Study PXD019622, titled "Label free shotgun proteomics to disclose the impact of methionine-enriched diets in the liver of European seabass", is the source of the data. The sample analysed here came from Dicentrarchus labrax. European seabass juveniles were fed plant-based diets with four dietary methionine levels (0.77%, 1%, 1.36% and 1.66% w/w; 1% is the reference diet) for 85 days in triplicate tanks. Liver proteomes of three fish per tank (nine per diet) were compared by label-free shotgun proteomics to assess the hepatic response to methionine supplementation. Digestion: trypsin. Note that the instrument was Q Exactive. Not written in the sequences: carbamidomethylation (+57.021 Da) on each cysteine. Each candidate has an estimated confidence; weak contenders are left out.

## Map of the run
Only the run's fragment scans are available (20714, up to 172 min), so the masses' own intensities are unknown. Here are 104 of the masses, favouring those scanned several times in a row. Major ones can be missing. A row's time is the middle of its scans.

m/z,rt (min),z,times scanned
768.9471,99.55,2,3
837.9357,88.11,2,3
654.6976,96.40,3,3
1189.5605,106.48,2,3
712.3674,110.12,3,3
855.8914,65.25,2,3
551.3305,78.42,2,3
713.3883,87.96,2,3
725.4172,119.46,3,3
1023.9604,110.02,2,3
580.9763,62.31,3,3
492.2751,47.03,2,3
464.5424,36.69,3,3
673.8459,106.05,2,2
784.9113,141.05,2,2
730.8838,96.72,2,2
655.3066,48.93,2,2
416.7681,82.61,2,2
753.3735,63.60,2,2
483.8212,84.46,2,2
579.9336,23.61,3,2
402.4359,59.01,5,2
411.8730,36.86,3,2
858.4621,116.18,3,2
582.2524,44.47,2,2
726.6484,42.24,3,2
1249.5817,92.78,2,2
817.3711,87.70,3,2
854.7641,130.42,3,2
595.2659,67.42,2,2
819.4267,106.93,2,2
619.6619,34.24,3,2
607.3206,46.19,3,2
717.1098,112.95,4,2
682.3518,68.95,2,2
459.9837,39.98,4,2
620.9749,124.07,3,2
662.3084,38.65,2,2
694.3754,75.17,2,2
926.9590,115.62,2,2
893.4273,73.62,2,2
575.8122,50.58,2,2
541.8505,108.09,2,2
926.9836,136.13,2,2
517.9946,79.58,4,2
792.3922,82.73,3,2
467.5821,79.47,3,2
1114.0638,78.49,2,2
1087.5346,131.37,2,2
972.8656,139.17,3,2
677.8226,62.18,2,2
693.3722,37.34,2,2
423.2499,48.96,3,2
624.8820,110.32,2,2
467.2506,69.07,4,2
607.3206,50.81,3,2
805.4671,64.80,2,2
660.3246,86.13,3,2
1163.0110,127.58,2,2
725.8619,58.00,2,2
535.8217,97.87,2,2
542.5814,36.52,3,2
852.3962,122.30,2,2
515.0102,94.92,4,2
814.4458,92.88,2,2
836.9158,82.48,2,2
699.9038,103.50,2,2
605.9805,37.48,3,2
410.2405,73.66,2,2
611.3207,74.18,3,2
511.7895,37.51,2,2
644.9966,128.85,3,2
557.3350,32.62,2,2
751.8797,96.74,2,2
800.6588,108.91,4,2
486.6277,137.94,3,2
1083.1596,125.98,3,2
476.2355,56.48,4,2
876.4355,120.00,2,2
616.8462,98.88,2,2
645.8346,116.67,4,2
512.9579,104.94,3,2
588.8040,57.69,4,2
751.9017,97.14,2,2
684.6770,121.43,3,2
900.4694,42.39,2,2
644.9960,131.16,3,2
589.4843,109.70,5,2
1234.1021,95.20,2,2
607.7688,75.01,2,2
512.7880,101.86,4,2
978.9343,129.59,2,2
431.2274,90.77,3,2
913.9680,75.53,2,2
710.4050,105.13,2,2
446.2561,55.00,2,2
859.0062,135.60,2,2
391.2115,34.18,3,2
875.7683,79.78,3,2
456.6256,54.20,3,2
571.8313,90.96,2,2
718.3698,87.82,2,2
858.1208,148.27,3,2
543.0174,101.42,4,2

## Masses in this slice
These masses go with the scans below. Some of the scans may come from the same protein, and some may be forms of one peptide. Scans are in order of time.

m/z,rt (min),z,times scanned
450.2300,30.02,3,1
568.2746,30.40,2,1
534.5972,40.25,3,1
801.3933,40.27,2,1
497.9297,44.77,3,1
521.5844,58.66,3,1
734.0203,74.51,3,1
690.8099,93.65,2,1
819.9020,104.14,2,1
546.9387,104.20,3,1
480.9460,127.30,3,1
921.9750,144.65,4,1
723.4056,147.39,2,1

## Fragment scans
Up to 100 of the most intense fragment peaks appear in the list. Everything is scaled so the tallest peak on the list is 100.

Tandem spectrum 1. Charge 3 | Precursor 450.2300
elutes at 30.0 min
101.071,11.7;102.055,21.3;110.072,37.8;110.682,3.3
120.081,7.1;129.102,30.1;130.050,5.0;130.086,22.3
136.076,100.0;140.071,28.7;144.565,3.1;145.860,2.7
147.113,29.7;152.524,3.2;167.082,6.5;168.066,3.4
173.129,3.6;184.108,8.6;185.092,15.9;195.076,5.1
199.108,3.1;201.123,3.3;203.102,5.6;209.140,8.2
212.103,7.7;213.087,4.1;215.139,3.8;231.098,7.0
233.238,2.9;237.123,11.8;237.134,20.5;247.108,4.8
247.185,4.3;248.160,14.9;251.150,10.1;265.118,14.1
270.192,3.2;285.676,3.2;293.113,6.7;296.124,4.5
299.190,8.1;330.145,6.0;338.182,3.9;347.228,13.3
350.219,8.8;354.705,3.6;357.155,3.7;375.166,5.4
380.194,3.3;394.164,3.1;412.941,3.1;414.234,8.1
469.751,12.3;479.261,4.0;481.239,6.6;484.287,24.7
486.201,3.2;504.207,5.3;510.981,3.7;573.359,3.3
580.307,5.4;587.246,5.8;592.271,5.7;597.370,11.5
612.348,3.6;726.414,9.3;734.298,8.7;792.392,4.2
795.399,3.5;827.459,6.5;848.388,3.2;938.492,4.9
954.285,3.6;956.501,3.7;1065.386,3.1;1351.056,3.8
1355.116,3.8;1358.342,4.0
Peak annotations:
a1	101.071
immonium E	102.055
immonium H	110.072
y1-H2O	129.102
y1-NH3	130.086
immonium Y	136.076
y1	147.113
int. VT-CO	173.129
int. VT	201.123
int. ET-CO	203.102
int. HV-CO	209.140
b2-H2O	212.103
b2-NH3	213.087
int. ET	231.098
int. TY-CO	237.123
int. HV	237.134
int. TY-H2O	247.108
y2	248.160
int. IH	251.150
int. TY	265.118
int. YE	293.113
y5++	299.190
int. HVT	338.182
y3	347.228
int. IHV	350.219
y6-H2O++	354.705
b3-H2O	375.166
int. EIH	380.194
y7++	414.234
y8-H2O++	469.751
int. EIHV	479.261
int. TEIH	481.239
y4	484.287
b4-H2O	504.207
y5	597.370
y6	726.414
b6-H2O	734.298
y7	827.459
y8-H2O	938.492
y8	956.501
Proposed peptide: QTYETEIHVTK
Assignment confidence: secure, 99%
Protein: Desmoplakin a (LOC127373778, A0A8C4HWH1)

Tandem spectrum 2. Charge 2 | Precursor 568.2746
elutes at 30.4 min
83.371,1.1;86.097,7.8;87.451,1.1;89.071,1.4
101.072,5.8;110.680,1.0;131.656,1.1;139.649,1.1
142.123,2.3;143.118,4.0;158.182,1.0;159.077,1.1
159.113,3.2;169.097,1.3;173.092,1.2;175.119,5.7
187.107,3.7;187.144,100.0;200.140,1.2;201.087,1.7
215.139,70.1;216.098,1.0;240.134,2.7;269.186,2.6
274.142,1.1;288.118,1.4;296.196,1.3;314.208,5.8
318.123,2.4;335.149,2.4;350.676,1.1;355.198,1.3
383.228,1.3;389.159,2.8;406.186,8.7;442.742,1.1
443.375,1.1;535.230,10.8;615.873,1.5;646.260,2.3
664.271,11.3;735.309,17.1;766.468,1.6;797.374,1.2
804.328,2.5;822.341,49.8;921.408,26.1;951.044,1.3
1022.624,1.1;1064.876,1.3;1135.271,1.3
Peak annotations:
immonium L/I	86.097
int. SA	159.077
int. VS-CO	159.113
int. VS-H2O	169.097
int. AE-CO	173.092
y1	175.119
int. VS	187.107
a2	187.144
int. AE	201.087
b2	215.139
int. SAE	288.118
b3-H2O	296.196
b3	314.208
y2-NH3	318.123
y2	335.149
b4-H2O	383.228
y3-NH3	389.159
y3	406.186
y4	535.230
y5-H2O	646.260
y5	664.271
y6	735.309
y7-H2O	804.328
y7	822.341
y8	921.408
Proposed peptide: TLVSAEEACR
Assignment confidence: secure, 99%
Protein: Staphylococcal nuclease domain-containing protein (snd1, A0A8P4FZI6)

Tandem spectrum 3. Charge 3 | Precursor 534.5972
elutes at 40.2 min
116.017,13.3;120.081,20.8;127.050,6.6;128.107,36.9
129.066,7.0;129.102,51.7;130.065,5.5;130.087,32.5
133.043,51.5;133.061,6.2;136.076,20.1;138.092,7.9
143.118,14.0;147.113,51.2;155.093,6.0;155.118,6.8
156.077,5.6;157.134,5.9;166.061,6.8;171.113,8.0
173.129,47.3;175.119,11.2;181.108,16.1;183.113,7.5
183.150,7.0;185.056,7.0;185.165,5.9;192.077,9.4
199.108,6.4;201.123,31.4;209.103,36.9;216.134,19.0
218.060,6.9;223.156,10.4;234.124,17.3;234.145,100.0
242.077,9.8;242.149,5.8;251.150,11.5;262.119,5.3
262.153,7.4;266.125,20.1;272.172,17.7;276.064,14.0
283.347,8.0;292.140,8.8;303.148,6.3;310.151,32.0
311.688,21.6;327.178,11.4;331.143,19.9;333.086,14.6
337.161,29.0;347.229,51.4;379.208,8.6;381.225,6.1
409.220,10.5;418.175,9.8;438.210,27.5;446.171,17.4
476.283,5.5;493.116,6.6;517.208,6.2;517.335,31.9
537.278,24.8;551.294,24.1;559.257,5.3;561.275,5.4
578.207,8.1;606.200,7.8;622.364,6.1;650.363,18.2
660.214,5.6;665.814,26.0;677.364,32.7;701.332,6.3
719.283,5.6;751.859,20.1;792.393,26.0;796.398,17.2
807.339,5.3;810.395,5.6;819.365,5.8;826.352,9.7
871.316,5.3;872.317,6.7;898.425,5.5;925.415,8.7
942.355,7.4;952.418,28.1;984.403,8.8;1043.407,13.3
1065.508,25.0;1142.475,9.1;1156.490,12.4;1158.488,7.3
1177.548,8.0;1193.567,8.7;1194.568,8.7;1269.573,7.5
Peak annotations:
y1-H2O	129.102
y1-NH3	130.087
immonium C(cam)	133.043
y1	147.113
a2	173.129
b2-H2O	183.113
b2	201.123
y2-H2O	216.134
y2	234.145
int. TAH-H2O	292.140
int. TAH	310.151
int. CGI	331.143
int. DCG	333.086
int. AHQ	337.161
y3	347.229
int. HQL	379.208
a4	381.225
b4	409.220
int. TAHQ	438.210
int. DCGI	446.171
int. CDCG	493.116
int. QLCD	517.208
y5	517.335
b5	537.278
a6	622.364
b6	650.363
y11++	665.814
y6	677.364
y12++	701.332
y13++	751.859
y7	792.393
b7	810.395
b8	925.415
y8	952.418
y9	1065.508
b10	1142.475
y10	1193.567
y10 13C	1194.568
Proposed peptide: VTAHQLCDCGIISK
Assignment confidence: secure, 99%
Protein: Desmoplakin a (LOC127373778, A0A8C4HWH1)

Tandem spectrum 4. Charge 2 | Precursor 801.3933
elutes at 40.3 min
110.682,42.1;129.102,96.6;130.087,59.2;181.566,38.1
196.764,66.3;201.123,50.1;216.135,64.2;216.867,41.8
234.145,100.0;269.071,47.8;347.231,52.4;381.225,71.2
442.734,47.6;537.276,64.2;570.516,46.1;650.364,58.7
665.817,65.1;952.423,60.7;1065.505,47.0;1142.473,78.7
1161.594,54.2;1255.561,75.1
The same neutral mass as scan 3, at another charge and at about the same time. Shared peaks include that scan's b5, b6, b10, y2, y3, y8, y9 and y11++.
Peak annotations:
y1-H2O	129.102
y1-NH3	130.087
b2	201.123
y2-H2O	216.135
y2	234.145
y3	347.231
b5	537.276
b6	650.364
y11++	665.817
y8	952.423
y9	1065.505
b10	1142.473
b11	1255.561
Proposed peptide: VTAHQLCDCGIISK
Assignment confidence: secure, 99%
Protein: Desmoplakin a (LOC127373778, A0A8C4HWH1)

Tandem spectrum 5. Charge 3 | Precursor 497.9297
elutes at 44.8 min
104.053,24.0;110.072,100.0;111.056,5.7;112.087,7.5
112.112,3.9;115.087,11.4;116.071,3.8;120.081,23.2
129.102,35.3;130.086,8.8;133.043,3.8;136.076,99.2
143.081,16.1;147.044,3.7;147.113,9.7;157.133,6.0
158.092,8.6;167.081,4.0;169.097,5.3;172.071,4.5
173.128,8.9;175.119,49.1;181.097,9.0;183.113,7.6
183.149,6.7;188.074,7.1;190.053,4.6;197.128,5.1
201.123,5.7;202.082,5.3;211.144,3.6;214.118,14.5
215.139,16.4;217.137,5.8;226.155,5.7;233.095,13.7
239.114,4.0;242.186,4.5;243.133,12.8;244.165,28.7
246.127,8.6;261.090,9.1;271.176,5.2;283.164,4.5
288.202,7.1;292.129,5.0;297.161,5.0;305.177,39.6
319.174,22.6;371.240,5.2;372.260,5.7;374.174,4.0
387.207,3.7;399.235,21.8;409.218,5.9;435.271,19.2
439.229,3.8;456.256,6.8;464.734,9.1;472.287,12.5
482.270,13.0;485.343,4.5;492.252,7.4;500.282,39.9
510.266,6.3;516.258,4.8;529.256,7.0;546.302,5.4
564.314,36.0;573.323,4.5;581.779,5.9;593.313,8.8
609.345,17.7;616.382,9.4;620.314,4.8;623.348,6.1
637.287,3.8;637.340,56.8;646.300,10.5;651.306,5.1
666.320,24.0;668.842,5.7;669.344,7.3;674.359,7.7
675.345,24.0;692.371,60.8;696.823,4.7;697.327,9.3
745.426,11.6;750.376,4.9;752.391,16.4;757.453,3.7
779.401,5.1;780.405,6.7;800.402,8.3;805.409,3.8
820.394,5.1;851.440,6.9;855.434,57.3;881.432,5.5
Peak annotations:
immonium H	110.072
immonium R-NH3	112.087
immonium F	120.081
immonium Y	136.076
y1-NH3	158.092
y1	175.119
int. LE-CO	215.139
int. TH	239.114
int. LE	243.133
y2-NH3	271.176
y2	288.202
int. YQ	292.129
b5++	319.174
a3	371.240
b3	399.235
y3	435.271
b7++	464.734
a4	472.287
b4-H2O	482.270
precursor-NH3+++	492.252
b4	500.282
b8++	529.256
y4-H2O	546.302
y4	564.314
a5	609.345
b5-NH3	620.314
b5	637.340
y5-H2O	674.359
y5-NH3	675.345
y5	692.371
b6	800.402
y6	855.434
Proposed peptide: RLETHYQEFLR
Assignment confidence: secure, 99%
Protein: Desmoplakin a (LOC127373778, A0A8C4HWH1)

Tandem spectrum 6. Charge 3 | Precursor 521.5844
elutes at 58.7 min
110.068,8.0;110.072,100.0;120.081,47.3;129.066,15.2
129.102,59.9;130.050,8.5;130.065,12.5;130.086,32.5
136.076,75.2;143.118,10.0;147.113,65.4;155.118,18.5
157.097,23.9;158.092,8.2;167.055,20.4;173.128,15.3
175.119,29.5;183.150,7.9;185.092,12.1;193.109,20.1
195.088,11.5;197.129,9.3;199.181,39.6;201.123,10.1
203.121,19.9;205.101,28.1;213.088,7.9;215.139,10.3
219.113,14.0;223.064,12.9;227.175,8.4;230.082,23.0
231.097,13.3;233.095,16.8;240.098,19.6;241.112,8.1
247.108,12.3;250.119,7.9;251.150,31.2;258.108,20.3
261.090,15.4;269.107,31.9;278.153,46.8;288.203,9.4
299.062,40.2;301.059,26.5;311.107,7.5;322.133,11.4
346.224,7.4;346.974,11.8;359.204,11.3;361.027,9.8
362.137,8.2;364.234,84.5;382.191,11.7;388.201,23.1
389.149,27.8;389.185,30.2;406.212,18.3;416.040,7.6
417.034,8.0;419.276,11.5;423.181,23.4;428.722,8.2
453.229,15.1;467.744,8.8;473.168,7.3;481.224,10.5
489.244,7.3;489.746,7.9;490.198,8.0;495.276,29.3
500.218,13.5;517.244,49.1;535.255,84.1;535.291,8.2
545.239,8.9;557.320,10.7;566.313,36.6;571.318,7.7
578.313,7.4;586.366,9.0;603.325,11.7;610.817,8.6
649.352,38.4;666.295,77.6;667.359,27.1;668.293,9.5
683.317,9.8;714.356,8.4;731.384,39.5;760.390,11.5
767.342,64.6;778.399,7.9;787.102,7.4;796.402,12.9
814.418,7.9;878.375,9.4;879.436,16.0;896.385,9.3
Peak annotations:
immonium H	110.072
y1-H2O	129.102
y1-NH3	130.086
y1	147.113
a2	199.181
int. TM-CO	205.101
int. TE-H2O	213.088
b2	227.175
int. TE	231.097
int. TM	233.095
int. EQ-H2O	240.098
int. HM-CO	241.112
int. LH	251.150
int. EQ	258.108
int. ME	261.090
int. HM	269.107
y2	278.153
b3-H2O	346.224
int. ETM	362.137
b3	364.234
int. LHM	382.191
y3-H2O	388.201
int. MEQ	389.149
y3-NH3	389.185
y3	406.212
int. LHMA	453.229
int. TMEQ	490.198
b4	495.276
y4-H2O	517.244
y4	535.255
b5	566.313
b6-H2O	649.352
y5	666.295
b6	667.359
y6	767.342
b7-H2O	778.399
b7	796.402
y7-H2O	878.375
b8-H2O	879.436
y7	896.385
Proposed peptide: LLHMATETMEQMK
Assignment confidence: secure, 99%
Protein: Desmoplakin a (LOC127373778, A0A8C4HWH1)

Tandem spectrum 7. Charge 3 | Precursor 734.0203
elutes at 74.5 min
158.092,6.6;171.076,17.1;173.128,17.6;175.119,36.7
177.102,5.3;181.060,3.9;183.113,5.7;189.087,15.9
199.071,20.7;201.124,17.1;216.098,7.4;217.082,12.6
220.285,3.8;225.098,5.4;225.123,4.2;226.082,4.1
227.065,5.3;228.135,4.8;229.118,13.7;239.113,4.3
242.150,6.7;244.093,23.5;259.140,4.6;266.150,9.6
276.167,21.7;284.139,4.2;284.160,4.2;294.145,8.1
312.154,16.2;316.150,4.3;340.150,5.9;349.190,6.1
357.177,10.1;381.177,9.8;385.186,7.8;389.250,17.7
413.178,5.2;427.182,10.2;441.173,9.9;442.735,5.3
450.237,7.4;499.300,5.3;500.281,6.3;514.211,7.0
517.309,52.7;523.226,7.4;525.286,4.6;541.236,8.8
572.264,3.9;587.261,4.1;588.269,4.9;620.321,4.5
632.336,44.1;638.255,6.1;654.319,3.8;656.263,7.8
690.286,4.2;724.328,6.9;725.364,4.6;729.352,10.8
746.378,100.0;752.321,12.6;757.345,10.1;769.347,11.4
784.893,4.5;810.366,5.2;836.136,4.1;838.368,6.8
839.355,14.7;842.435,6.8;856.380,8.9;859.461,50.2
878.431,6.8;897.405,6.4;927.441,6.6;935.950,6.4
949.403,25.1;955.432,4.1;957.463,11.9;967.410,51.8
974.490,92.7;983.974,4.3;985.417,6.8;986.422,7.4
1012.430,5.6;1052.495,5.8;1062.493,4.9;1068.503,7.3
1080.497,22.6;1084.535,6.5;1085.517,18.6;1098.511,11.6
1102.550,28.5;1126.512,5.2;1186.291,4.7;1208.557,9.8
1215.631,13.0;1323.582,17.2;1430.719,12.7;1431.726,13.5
Peak annotations:
y1-NH3	158.092
int. SL-CO	173.128
y1	175.119
int. SL-H2O	183.113
a2	189.087
b2-H2O	199.071
int. SL	201.124
int. SQ	216.098
b2	217.082
int. HS	225.098
int. LN	228.135
int. LD	229.118
int. TH	239.113
int. QL	242.150
int. QD	244.093
y2-NH3	259.140
y2	276.167
b3-H2O	312.154
int. SLD	316.150
int. LQD	357.177
y3	389.250
int. STHS	413.178
b4-H2O	427.182
int. DSTH	441.173
y4-H2O	499.300
y4-NH3	500.281
b5-H2O	514.211
y4	517.309
y5	632.336
y6-NH3	729.352
y6	746.378
b7-H2O	752.321
b8-H2O	839.355
y7-NH3	842.435
y7	859.461
y15++	878.431
b16-H2O++	897.405
y16-NH3++	927.441
y16++	935.950
y8-NH3	957.463
b9-H2O	967.410
y8	974.490
y17-NH3++	983.974
b9	985.417
b9 13C	986.422
b10-H2O	1080.497
y9-H2O	1084.535
y9-NH3	1085.517
b10	1098.511
y9	1102.550
b11-H2O	1208.557
y10	1215.631
b12-H2O	1323.582
y12	1430.719
y12 13C	1431.726
Proposed peptide: ESLDSTHSQLQDLNDQLTR
Assignment confidence: secure, 99%
Protein: Desmoplakin a (LOC127373778, A0A8C4HWH1)

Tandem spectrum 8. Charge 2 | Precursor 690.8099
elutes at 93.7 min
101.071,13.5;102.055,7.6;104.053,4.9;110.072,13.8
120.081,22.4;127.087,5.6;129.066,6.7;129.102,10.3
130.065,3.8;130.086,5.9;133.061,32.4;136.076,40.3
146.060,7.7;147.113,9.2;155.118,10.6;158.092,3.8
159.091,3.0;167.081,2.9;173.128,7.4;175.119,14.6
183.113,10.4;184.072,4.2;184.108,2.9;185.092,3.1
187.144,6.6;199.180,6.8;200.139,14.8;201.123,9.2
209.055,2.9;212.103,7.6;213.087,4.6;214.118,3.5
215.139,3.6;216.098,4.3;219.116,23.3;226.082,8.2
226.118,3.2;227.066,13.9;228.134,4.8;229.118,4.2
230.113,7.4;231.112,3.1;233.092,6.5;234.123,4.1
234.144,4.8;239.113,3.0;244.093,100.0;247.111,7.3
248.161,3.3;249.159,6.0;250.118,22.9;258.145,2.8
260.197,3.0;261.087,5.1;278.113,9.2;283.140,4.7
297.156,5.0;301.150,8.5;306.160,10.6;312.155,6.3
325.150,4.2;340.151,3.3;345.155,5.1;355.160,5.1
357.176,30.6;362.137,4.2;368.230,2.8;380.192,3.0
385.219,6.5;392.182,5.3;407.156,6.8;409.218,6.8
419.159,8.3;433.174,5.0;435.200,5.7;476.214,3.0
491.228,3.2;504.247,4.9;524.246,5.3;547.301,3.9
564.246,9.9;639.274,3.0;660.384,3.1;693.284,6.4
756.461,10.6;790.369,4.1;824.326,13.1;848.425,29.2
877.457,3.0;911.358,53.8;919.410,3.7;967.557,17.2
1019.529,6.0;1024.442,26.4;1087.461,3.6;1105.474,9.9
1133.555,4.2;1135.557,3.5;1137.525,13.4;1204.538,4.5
Peak annotations:
immonium Q	101.071
immonium E	102.055
immonium M	104.053
y1-NH3	158.092
y1	175.119
a2	216.098
b2-H2O	226.082
b2-NH3	227.066
b2	244.093
y2	306.160
b3-NH3	340.151
b3	357.176
y3	435.200
y4	564.246
y5	693.284
y6	824.326
y7	911.358
y8	1024.442
y9	1137.525
Proposed peptide: DQLLSMEEEMR
Assignment confidence: secure, 99%
Protein: Desmoplakin a (LOC127373778, A0A8C4HWH1)

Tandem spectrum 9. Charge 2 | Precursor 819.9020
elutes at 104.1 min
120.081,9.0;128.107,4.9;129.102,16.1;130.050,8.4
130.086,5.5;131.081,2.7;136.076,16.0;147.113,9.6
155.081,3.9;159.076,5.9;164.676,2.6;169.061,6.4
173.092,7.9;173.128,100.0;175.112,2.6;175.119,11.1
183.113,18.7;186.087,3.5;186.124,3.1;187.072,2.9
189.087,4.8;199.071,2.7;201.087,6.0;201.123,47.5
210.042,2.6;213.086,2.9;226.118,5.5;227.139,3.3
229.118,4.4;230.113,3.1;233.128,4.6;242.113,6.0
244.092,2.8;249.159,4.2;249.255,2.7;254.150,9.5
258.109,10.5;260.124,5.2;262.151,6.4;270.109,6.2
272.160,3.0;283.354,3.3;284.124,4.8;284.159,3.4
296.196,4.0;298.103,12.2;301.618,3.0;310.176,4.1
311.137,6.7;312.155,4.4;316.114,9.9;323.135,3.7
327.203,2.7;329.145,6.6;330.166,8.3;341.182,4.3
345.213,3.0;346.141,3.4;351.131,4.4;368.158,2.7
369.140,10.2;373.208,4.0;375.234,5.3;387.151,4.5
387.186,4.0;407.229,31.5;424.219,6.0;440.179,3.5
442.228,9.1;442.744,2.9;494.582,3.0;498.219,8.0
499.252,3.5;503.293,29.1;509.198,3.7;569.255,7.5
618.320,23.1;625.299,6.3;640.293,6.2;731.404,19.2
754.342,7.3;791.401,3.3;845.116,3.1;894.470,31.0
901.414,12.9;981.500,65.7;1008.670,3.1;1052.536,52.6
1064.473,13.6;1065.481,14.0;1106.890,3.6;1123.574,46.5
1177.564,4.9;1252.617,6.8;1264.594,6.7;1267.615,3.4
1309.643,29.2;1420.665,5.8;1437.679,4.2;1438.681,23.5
Peak annotations:
int. AS-CO	131.081
immonium Y	136.076
int. AS	159.076
int. EG-H2O	169.061
int. EA-CO	173.092
a2	173.128
y1	175.119
b2-H2O	183.113
int. EG	187.072
int. EA	201.087
b2	201.123
int. VE	229.118
int. AAS	230.113
int. DQ	244.092
int. GEA	258.109
y2	262.151
int. EGE-H2O	298.103
b3-H2O	312.155
int. EGE	316.114
int. GEAA	329.145
b3	330.166
y3	375.234
int. EGEA	387.151
b4	387.186
b5-H2O	498.219
y4	503.293
b6-H2O	569.255
y5	618.320
b7-H2O	640.293
y6	731.404
y7	894.470
y8	981.500
y9	1052.536
y10	1123.574
y11	1252.617
y12	1309.643
y13-H2O	1420.665
y13	1438.681
Proposed peptide: TVEGEAASYLDQISR
Assignment confidence: secure, 99%
Protein: Proteasome activator complex subunit 3 (PSME3, E6ZHZ8)

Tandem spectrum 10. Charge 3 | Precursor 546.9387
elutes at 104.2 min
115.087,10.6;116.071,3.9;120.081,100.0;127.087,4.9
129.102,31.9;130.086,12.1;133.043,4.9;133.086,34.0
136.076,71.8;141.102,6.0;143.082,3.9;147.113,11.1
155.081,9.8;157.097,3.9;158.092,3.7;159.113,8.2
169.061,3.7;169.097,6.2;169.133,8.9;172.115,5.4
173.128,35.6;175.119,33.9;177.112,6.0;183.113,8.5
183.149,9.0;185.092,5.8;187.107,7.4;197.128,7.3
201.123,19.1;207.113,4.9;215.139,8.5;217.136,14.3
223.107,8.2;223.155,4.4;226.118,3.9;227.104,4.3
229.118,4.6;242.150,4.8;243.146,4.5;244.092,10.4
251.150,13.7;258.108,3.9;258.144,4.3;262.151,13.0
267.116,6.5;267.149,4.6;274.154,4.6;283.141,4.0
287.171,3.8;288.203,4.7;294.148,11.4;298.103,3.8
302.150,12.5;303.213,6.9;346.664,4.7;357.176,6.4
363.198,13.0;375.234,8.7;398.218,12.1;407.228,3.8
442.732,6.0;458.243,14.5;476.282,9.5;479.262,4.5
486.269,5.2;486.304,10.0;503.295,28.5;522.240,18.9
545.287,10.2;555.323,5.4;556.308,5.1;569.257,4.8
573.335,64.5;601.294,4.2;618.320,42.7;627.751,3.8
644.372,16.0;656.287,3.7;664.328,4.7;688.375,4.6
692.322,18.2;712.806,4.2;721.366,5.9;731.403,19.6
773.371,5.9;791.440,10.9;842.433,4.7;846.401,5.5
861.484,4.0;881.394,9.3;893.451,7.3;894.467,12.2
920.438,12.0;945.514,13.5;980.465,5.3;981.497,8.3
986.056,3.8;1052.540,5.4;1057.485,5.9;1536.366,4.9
Same neutral mass as scan 9, at another charge and at about the same time. Recurring here: that scan's y2, y3, y4, y5, y6, y7, y8 and y9.
Peak annotations:
immonium Y	136.076
y1-NH3	158.092
a2	173.128
y1	175.119
b2-H2O	183.113
b2	201.123
y4-H2O++	243.146
int. GEA	258.108
y2	262.151
int. LDQ	357.176
y3	375.234
y4-NH3	486.269
y4	503.295
b6-H2O	569.257
y5-NH3	601.294
y5	618.320
y6	731.403
y7	894.467
y8	981.497
y9	1052.540
Proposed peptide: TVEGEAASYLDQISR
Assignment confidence: secure, 99%
Protein: Proteasome activator complex subunit 3 (PSME3, E6ZHZ8)

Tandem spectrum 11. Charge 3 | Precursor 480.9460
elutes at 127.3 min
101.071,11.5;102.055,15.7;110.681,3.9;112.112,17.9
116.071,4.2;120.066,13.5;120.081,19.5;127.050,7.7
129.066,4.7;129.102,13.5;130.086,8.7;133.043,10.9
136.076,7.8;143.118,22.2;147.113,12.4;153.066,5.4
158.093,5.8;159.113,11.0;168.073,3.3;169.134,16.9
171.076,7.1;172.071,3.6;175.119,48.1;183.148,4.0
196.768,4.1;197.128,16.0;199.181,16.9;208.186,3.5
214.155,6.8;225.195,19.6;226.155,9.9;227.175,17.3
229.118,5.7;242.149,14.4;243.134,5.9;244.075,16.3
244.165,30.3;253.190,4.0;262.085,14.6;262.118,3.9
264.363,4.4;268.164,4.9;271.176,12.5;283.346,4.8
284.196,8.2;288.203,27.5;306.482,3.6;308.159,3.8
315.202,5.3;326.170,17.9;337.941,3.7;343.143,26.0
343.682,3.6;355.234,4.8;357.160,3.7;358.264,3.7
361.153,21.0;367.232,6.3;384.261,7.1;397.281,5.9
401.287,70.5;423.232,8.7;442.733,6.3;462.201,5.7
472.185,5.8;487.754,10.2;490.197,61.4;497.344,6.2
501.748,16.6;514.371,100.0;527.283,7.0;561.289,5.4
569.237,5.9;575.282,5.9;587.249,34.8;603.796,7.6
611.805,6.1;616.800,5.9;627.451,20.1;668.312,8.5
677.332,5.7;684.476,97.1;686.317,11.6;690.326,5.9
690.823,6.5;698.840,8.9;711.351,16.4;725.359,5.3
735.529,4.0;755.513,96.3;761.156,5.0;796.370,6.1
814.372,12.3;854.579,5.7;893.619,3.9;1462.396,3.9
Peak annotations:
int. AG-CO	101.071
immonium E	102.055
int. AG	129.066
a1	133.043
y1-NH3	158.093
int. PV-CO	169.134
y1	175.119
int. PV	197.128
int. LL-CO	199.181
int. LL	227.175
int. VE	229.118
int. AGL	242.149
b2-H2O	244.075
b2	262.085
int. PVA	268.164
y2-NH3	271.176
int. GLL	284.196
y2	288.203
int. VEP-H2O	308.159
int. VEP	326.170
b3-H2O	343.143
int. AGLL	355.234
b3	361.153
y3-NH3	384.261
int. GLLL	397.281
y3	401.287
a4	462.201
b4-H2O	472.185
b4	490.197
y4-NH3	497.344
y4	514.371
b5-H2O	569.237
b5	587.249
y5	627.451
b6-H2O	668.312
y6	684.476
b6	686.317
y7	755.513
b8-H2O	796.370
b8	814.372
y8	854.579
Proposed peptide: CTVEPVAGLLLLR
Assignment confidence: secure, 99%
Protein: Desmoplakin a (LOC127373778, A0A8C4HWH1)

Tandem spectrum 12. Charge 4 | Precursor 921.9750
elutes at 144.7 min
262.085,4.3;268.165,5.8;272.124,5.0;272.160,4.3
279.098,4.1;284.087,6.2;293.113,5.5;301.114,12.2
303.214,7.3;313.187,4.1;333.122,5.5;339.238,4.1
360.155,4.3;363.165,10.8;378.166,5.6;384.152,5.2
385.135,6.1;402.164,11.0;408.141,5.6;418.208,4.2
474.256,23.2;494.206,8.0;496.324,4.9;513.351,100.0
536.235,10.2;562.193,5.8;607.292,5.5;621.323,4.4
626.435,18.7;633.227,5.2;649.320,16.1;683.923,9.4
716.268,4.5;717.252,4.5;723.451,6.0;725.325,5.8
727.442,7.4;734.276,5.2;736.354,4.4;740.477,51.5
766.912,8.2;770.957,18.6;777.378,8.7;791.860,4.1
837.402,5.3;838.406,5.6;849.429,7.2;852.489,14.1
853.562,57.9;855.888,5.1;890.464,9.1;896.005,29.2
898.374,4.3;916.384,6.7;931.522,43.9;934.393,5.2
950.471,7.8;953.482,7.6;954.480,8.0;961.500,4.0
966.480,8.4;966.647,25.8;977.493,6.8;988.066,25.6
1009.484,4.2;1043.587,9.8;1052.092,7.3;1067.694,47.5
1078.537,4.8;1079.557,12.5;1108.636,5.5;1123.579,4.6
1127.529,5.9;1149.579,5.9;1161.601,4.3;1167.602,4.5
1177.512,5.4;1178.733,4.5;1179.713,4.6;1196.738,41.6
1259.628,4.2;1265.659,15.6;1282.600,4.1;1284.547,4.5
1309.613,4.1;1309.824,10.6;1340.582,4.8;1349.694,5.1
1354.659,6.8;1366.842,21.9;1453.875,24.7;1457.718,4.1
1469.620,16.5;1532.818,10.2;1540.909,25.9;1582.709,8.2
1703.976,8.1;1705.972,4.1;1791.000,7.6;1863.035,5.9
Peak annotations:
int. TC	262.085
int. LAS	272.160
int. DY	279.098
b3-NH3	284.087
int. YE	293.113
b3	301.114
y2	303.214
int. QLA	313.187
int. TCA	333.122
int. PIK	339.238
b4-H2O	384.152
b4-NH3	385.135
b4	402.164
int. DYE	408.141
y4-NH3	496.324
y4	513.351
int. KDYE	536.235
b5	562.193
y5	626.435
b6	633.227
y12++	683.923
b7-H2O	716.268
b7-NH3	717.252
y6-NH3	723.451
y13++	727.442
b7	734.276
y6	740.477
y14++	770.957
b14++	791.860
y15++	852.489
y7	853.562
b15++	855.888
y16++	896.005
b9-H2O	916.384
y17++	931.522
b9	934.393
y8	966.647
y18++	988.066
y19-NH3++	1043.587
y19++	1052.092
y9	1067.694
y20++	1108.636
b11	1177.512
y10-H2O	1178.733
y10-NH3	1179.713
y10	1196.738
y11	1309.824
b12	1340.582
y12	1366.842
y13	1453.875
b13	1469.620
y14	1540.909
b14	1582.709
y15	1703.976
y16	1791.000
Proposed peptide: NADTCATSIKDYELQLASYSSGLETLLNIPIKR
Assignment confidence: secure, 99%
Protein: Desmoplakin a (LOC127373778, A0A8C4HWH1)

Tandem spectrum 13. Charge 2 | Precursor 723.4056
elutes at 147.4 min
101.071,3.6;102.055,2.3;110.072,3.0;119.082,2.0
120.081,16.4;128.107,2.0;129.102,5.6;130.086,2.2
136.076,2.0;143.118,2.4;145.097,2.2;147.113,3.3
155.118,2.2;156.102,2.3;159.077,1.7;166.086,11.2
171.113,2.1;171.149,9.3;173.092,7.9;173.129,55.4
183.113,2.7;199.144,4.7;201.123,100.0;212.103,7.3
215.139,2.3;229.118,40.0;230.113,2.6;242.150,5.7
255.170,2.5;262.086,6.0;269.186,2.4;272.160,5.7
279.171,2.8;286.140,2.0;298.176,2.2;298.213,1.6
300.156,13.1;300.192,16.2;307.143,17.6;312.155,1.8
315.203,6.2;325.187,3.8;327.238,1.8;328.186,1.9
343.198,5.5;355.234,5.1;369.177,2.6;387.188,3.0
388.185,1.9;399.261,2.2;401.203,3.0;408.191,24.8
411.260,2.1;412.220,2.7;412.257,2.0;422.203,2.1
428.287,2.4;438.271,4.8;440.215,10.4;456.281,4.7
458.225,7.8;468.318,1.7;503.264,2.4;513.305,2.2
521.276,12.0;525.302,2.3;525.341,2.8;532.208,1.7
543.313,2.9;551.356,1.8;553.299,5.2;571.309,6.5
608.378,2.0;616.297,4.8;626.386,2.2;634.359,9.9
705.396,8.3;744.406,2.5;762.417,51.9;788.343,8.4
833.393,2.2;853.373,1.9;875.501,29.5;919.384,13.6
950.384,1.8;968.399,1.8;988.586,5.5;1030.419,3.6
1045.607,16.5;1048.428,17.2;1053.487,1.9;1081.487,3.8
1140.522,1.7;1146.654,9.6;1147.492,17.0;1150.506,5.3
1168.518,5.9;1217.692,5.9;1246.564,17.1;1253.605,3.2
Peak annotations:
y1-H2O	129.102
y1-NH3	130.086
int. GL-CO	143.118
int. AT-CO	145.097
y1	147.113
int. TG	159.077
int. GL	171.113
int. AT	173.092
a2	201.123
int. ATG-H2O	212.103
int. LT	215.139
b2	229.118
int. ATG	230.113
int. IGA	242.150
int. TC	262.086
a3	272.160
int. ALL	298.213
b3	300.156
y2	307.143
int. IATG	343.198
int. LIGA	355.234
int. ALLT	399.261
b4	401.203
y3	408.191
b5-H2O	440.215
b5	458.225
y4-H2O	503.264
y4	521.276
a6	543.313
b6-H2O	553.299
b6	571.309
y5	634.359
y6	705.396
y7-H2O	744.406
y7	762.417
y8	875.501
y9	988.586
y10	1045.607
y11	1146.654
y12	1217.692
Proposed peptide: DIATGLIGALLTCK
Assignment confidence: secure, 99%
Protein: ferroxidase (hephl1b, A0A8C4GYP0)

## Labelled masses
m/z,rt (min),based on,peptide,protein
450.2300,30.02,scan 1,QTYETEIHVTK,Desmoplakin a (A0A8C4HWH1)
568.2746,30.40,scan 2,TLVSAEEACR,snd1
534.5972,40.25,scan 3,VTAHQLCDCGIISK,Desmoplakin a (A0A8C4HWH1)
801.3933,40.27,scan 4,VTAHQLCDCGIISK,Desmoplakin a (A0A8C4HWH1)
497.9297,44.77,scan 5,RLETHYQEFLR,Desmoplakin a (A0A8C4HWH1)
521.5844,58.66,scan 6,LLHMATETMEQMK,Desmoplakin a (A0A8C4HWH1)
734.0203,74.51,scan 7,ESLDSTHSQLQDLNDQLTR,Desmoplakin a (A0A8C4HWH1)
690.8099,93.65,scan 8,DQLLSMEEEMR,Desmoplakin a (A0A8C4HWH1)
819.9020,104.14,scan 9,TVEGEAASYLDQISR,PSME3
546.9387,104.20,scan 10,TVEGEAASYLDQISR,PSME3
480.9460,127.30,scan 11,CTVEPVAGLLLLR,Desmoplakin a (A0A8C4HWH1)
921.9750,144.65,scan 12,NADTCATSIKDYELQLASYSSGLETLLNIPIKR,Desmoplakin a (A0A8C4HWH1)
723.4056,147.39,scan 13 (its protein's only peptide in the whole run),DIATGLIGALLTCK,hephl1b (rests on one peptide)

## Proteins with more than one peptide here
- Scans 1, 3, 4, 5, 6, 7, 8, 11 and 12: 8 peptides of Desmoplakin a (LOC127373778, A0A8C4HWH1). These scans cover residues 119-131, 584-594, 959-991, 1083-1093, 1104-1122, 1217-1227, 1824-1837 and 2036-2048 of its 2716 residues.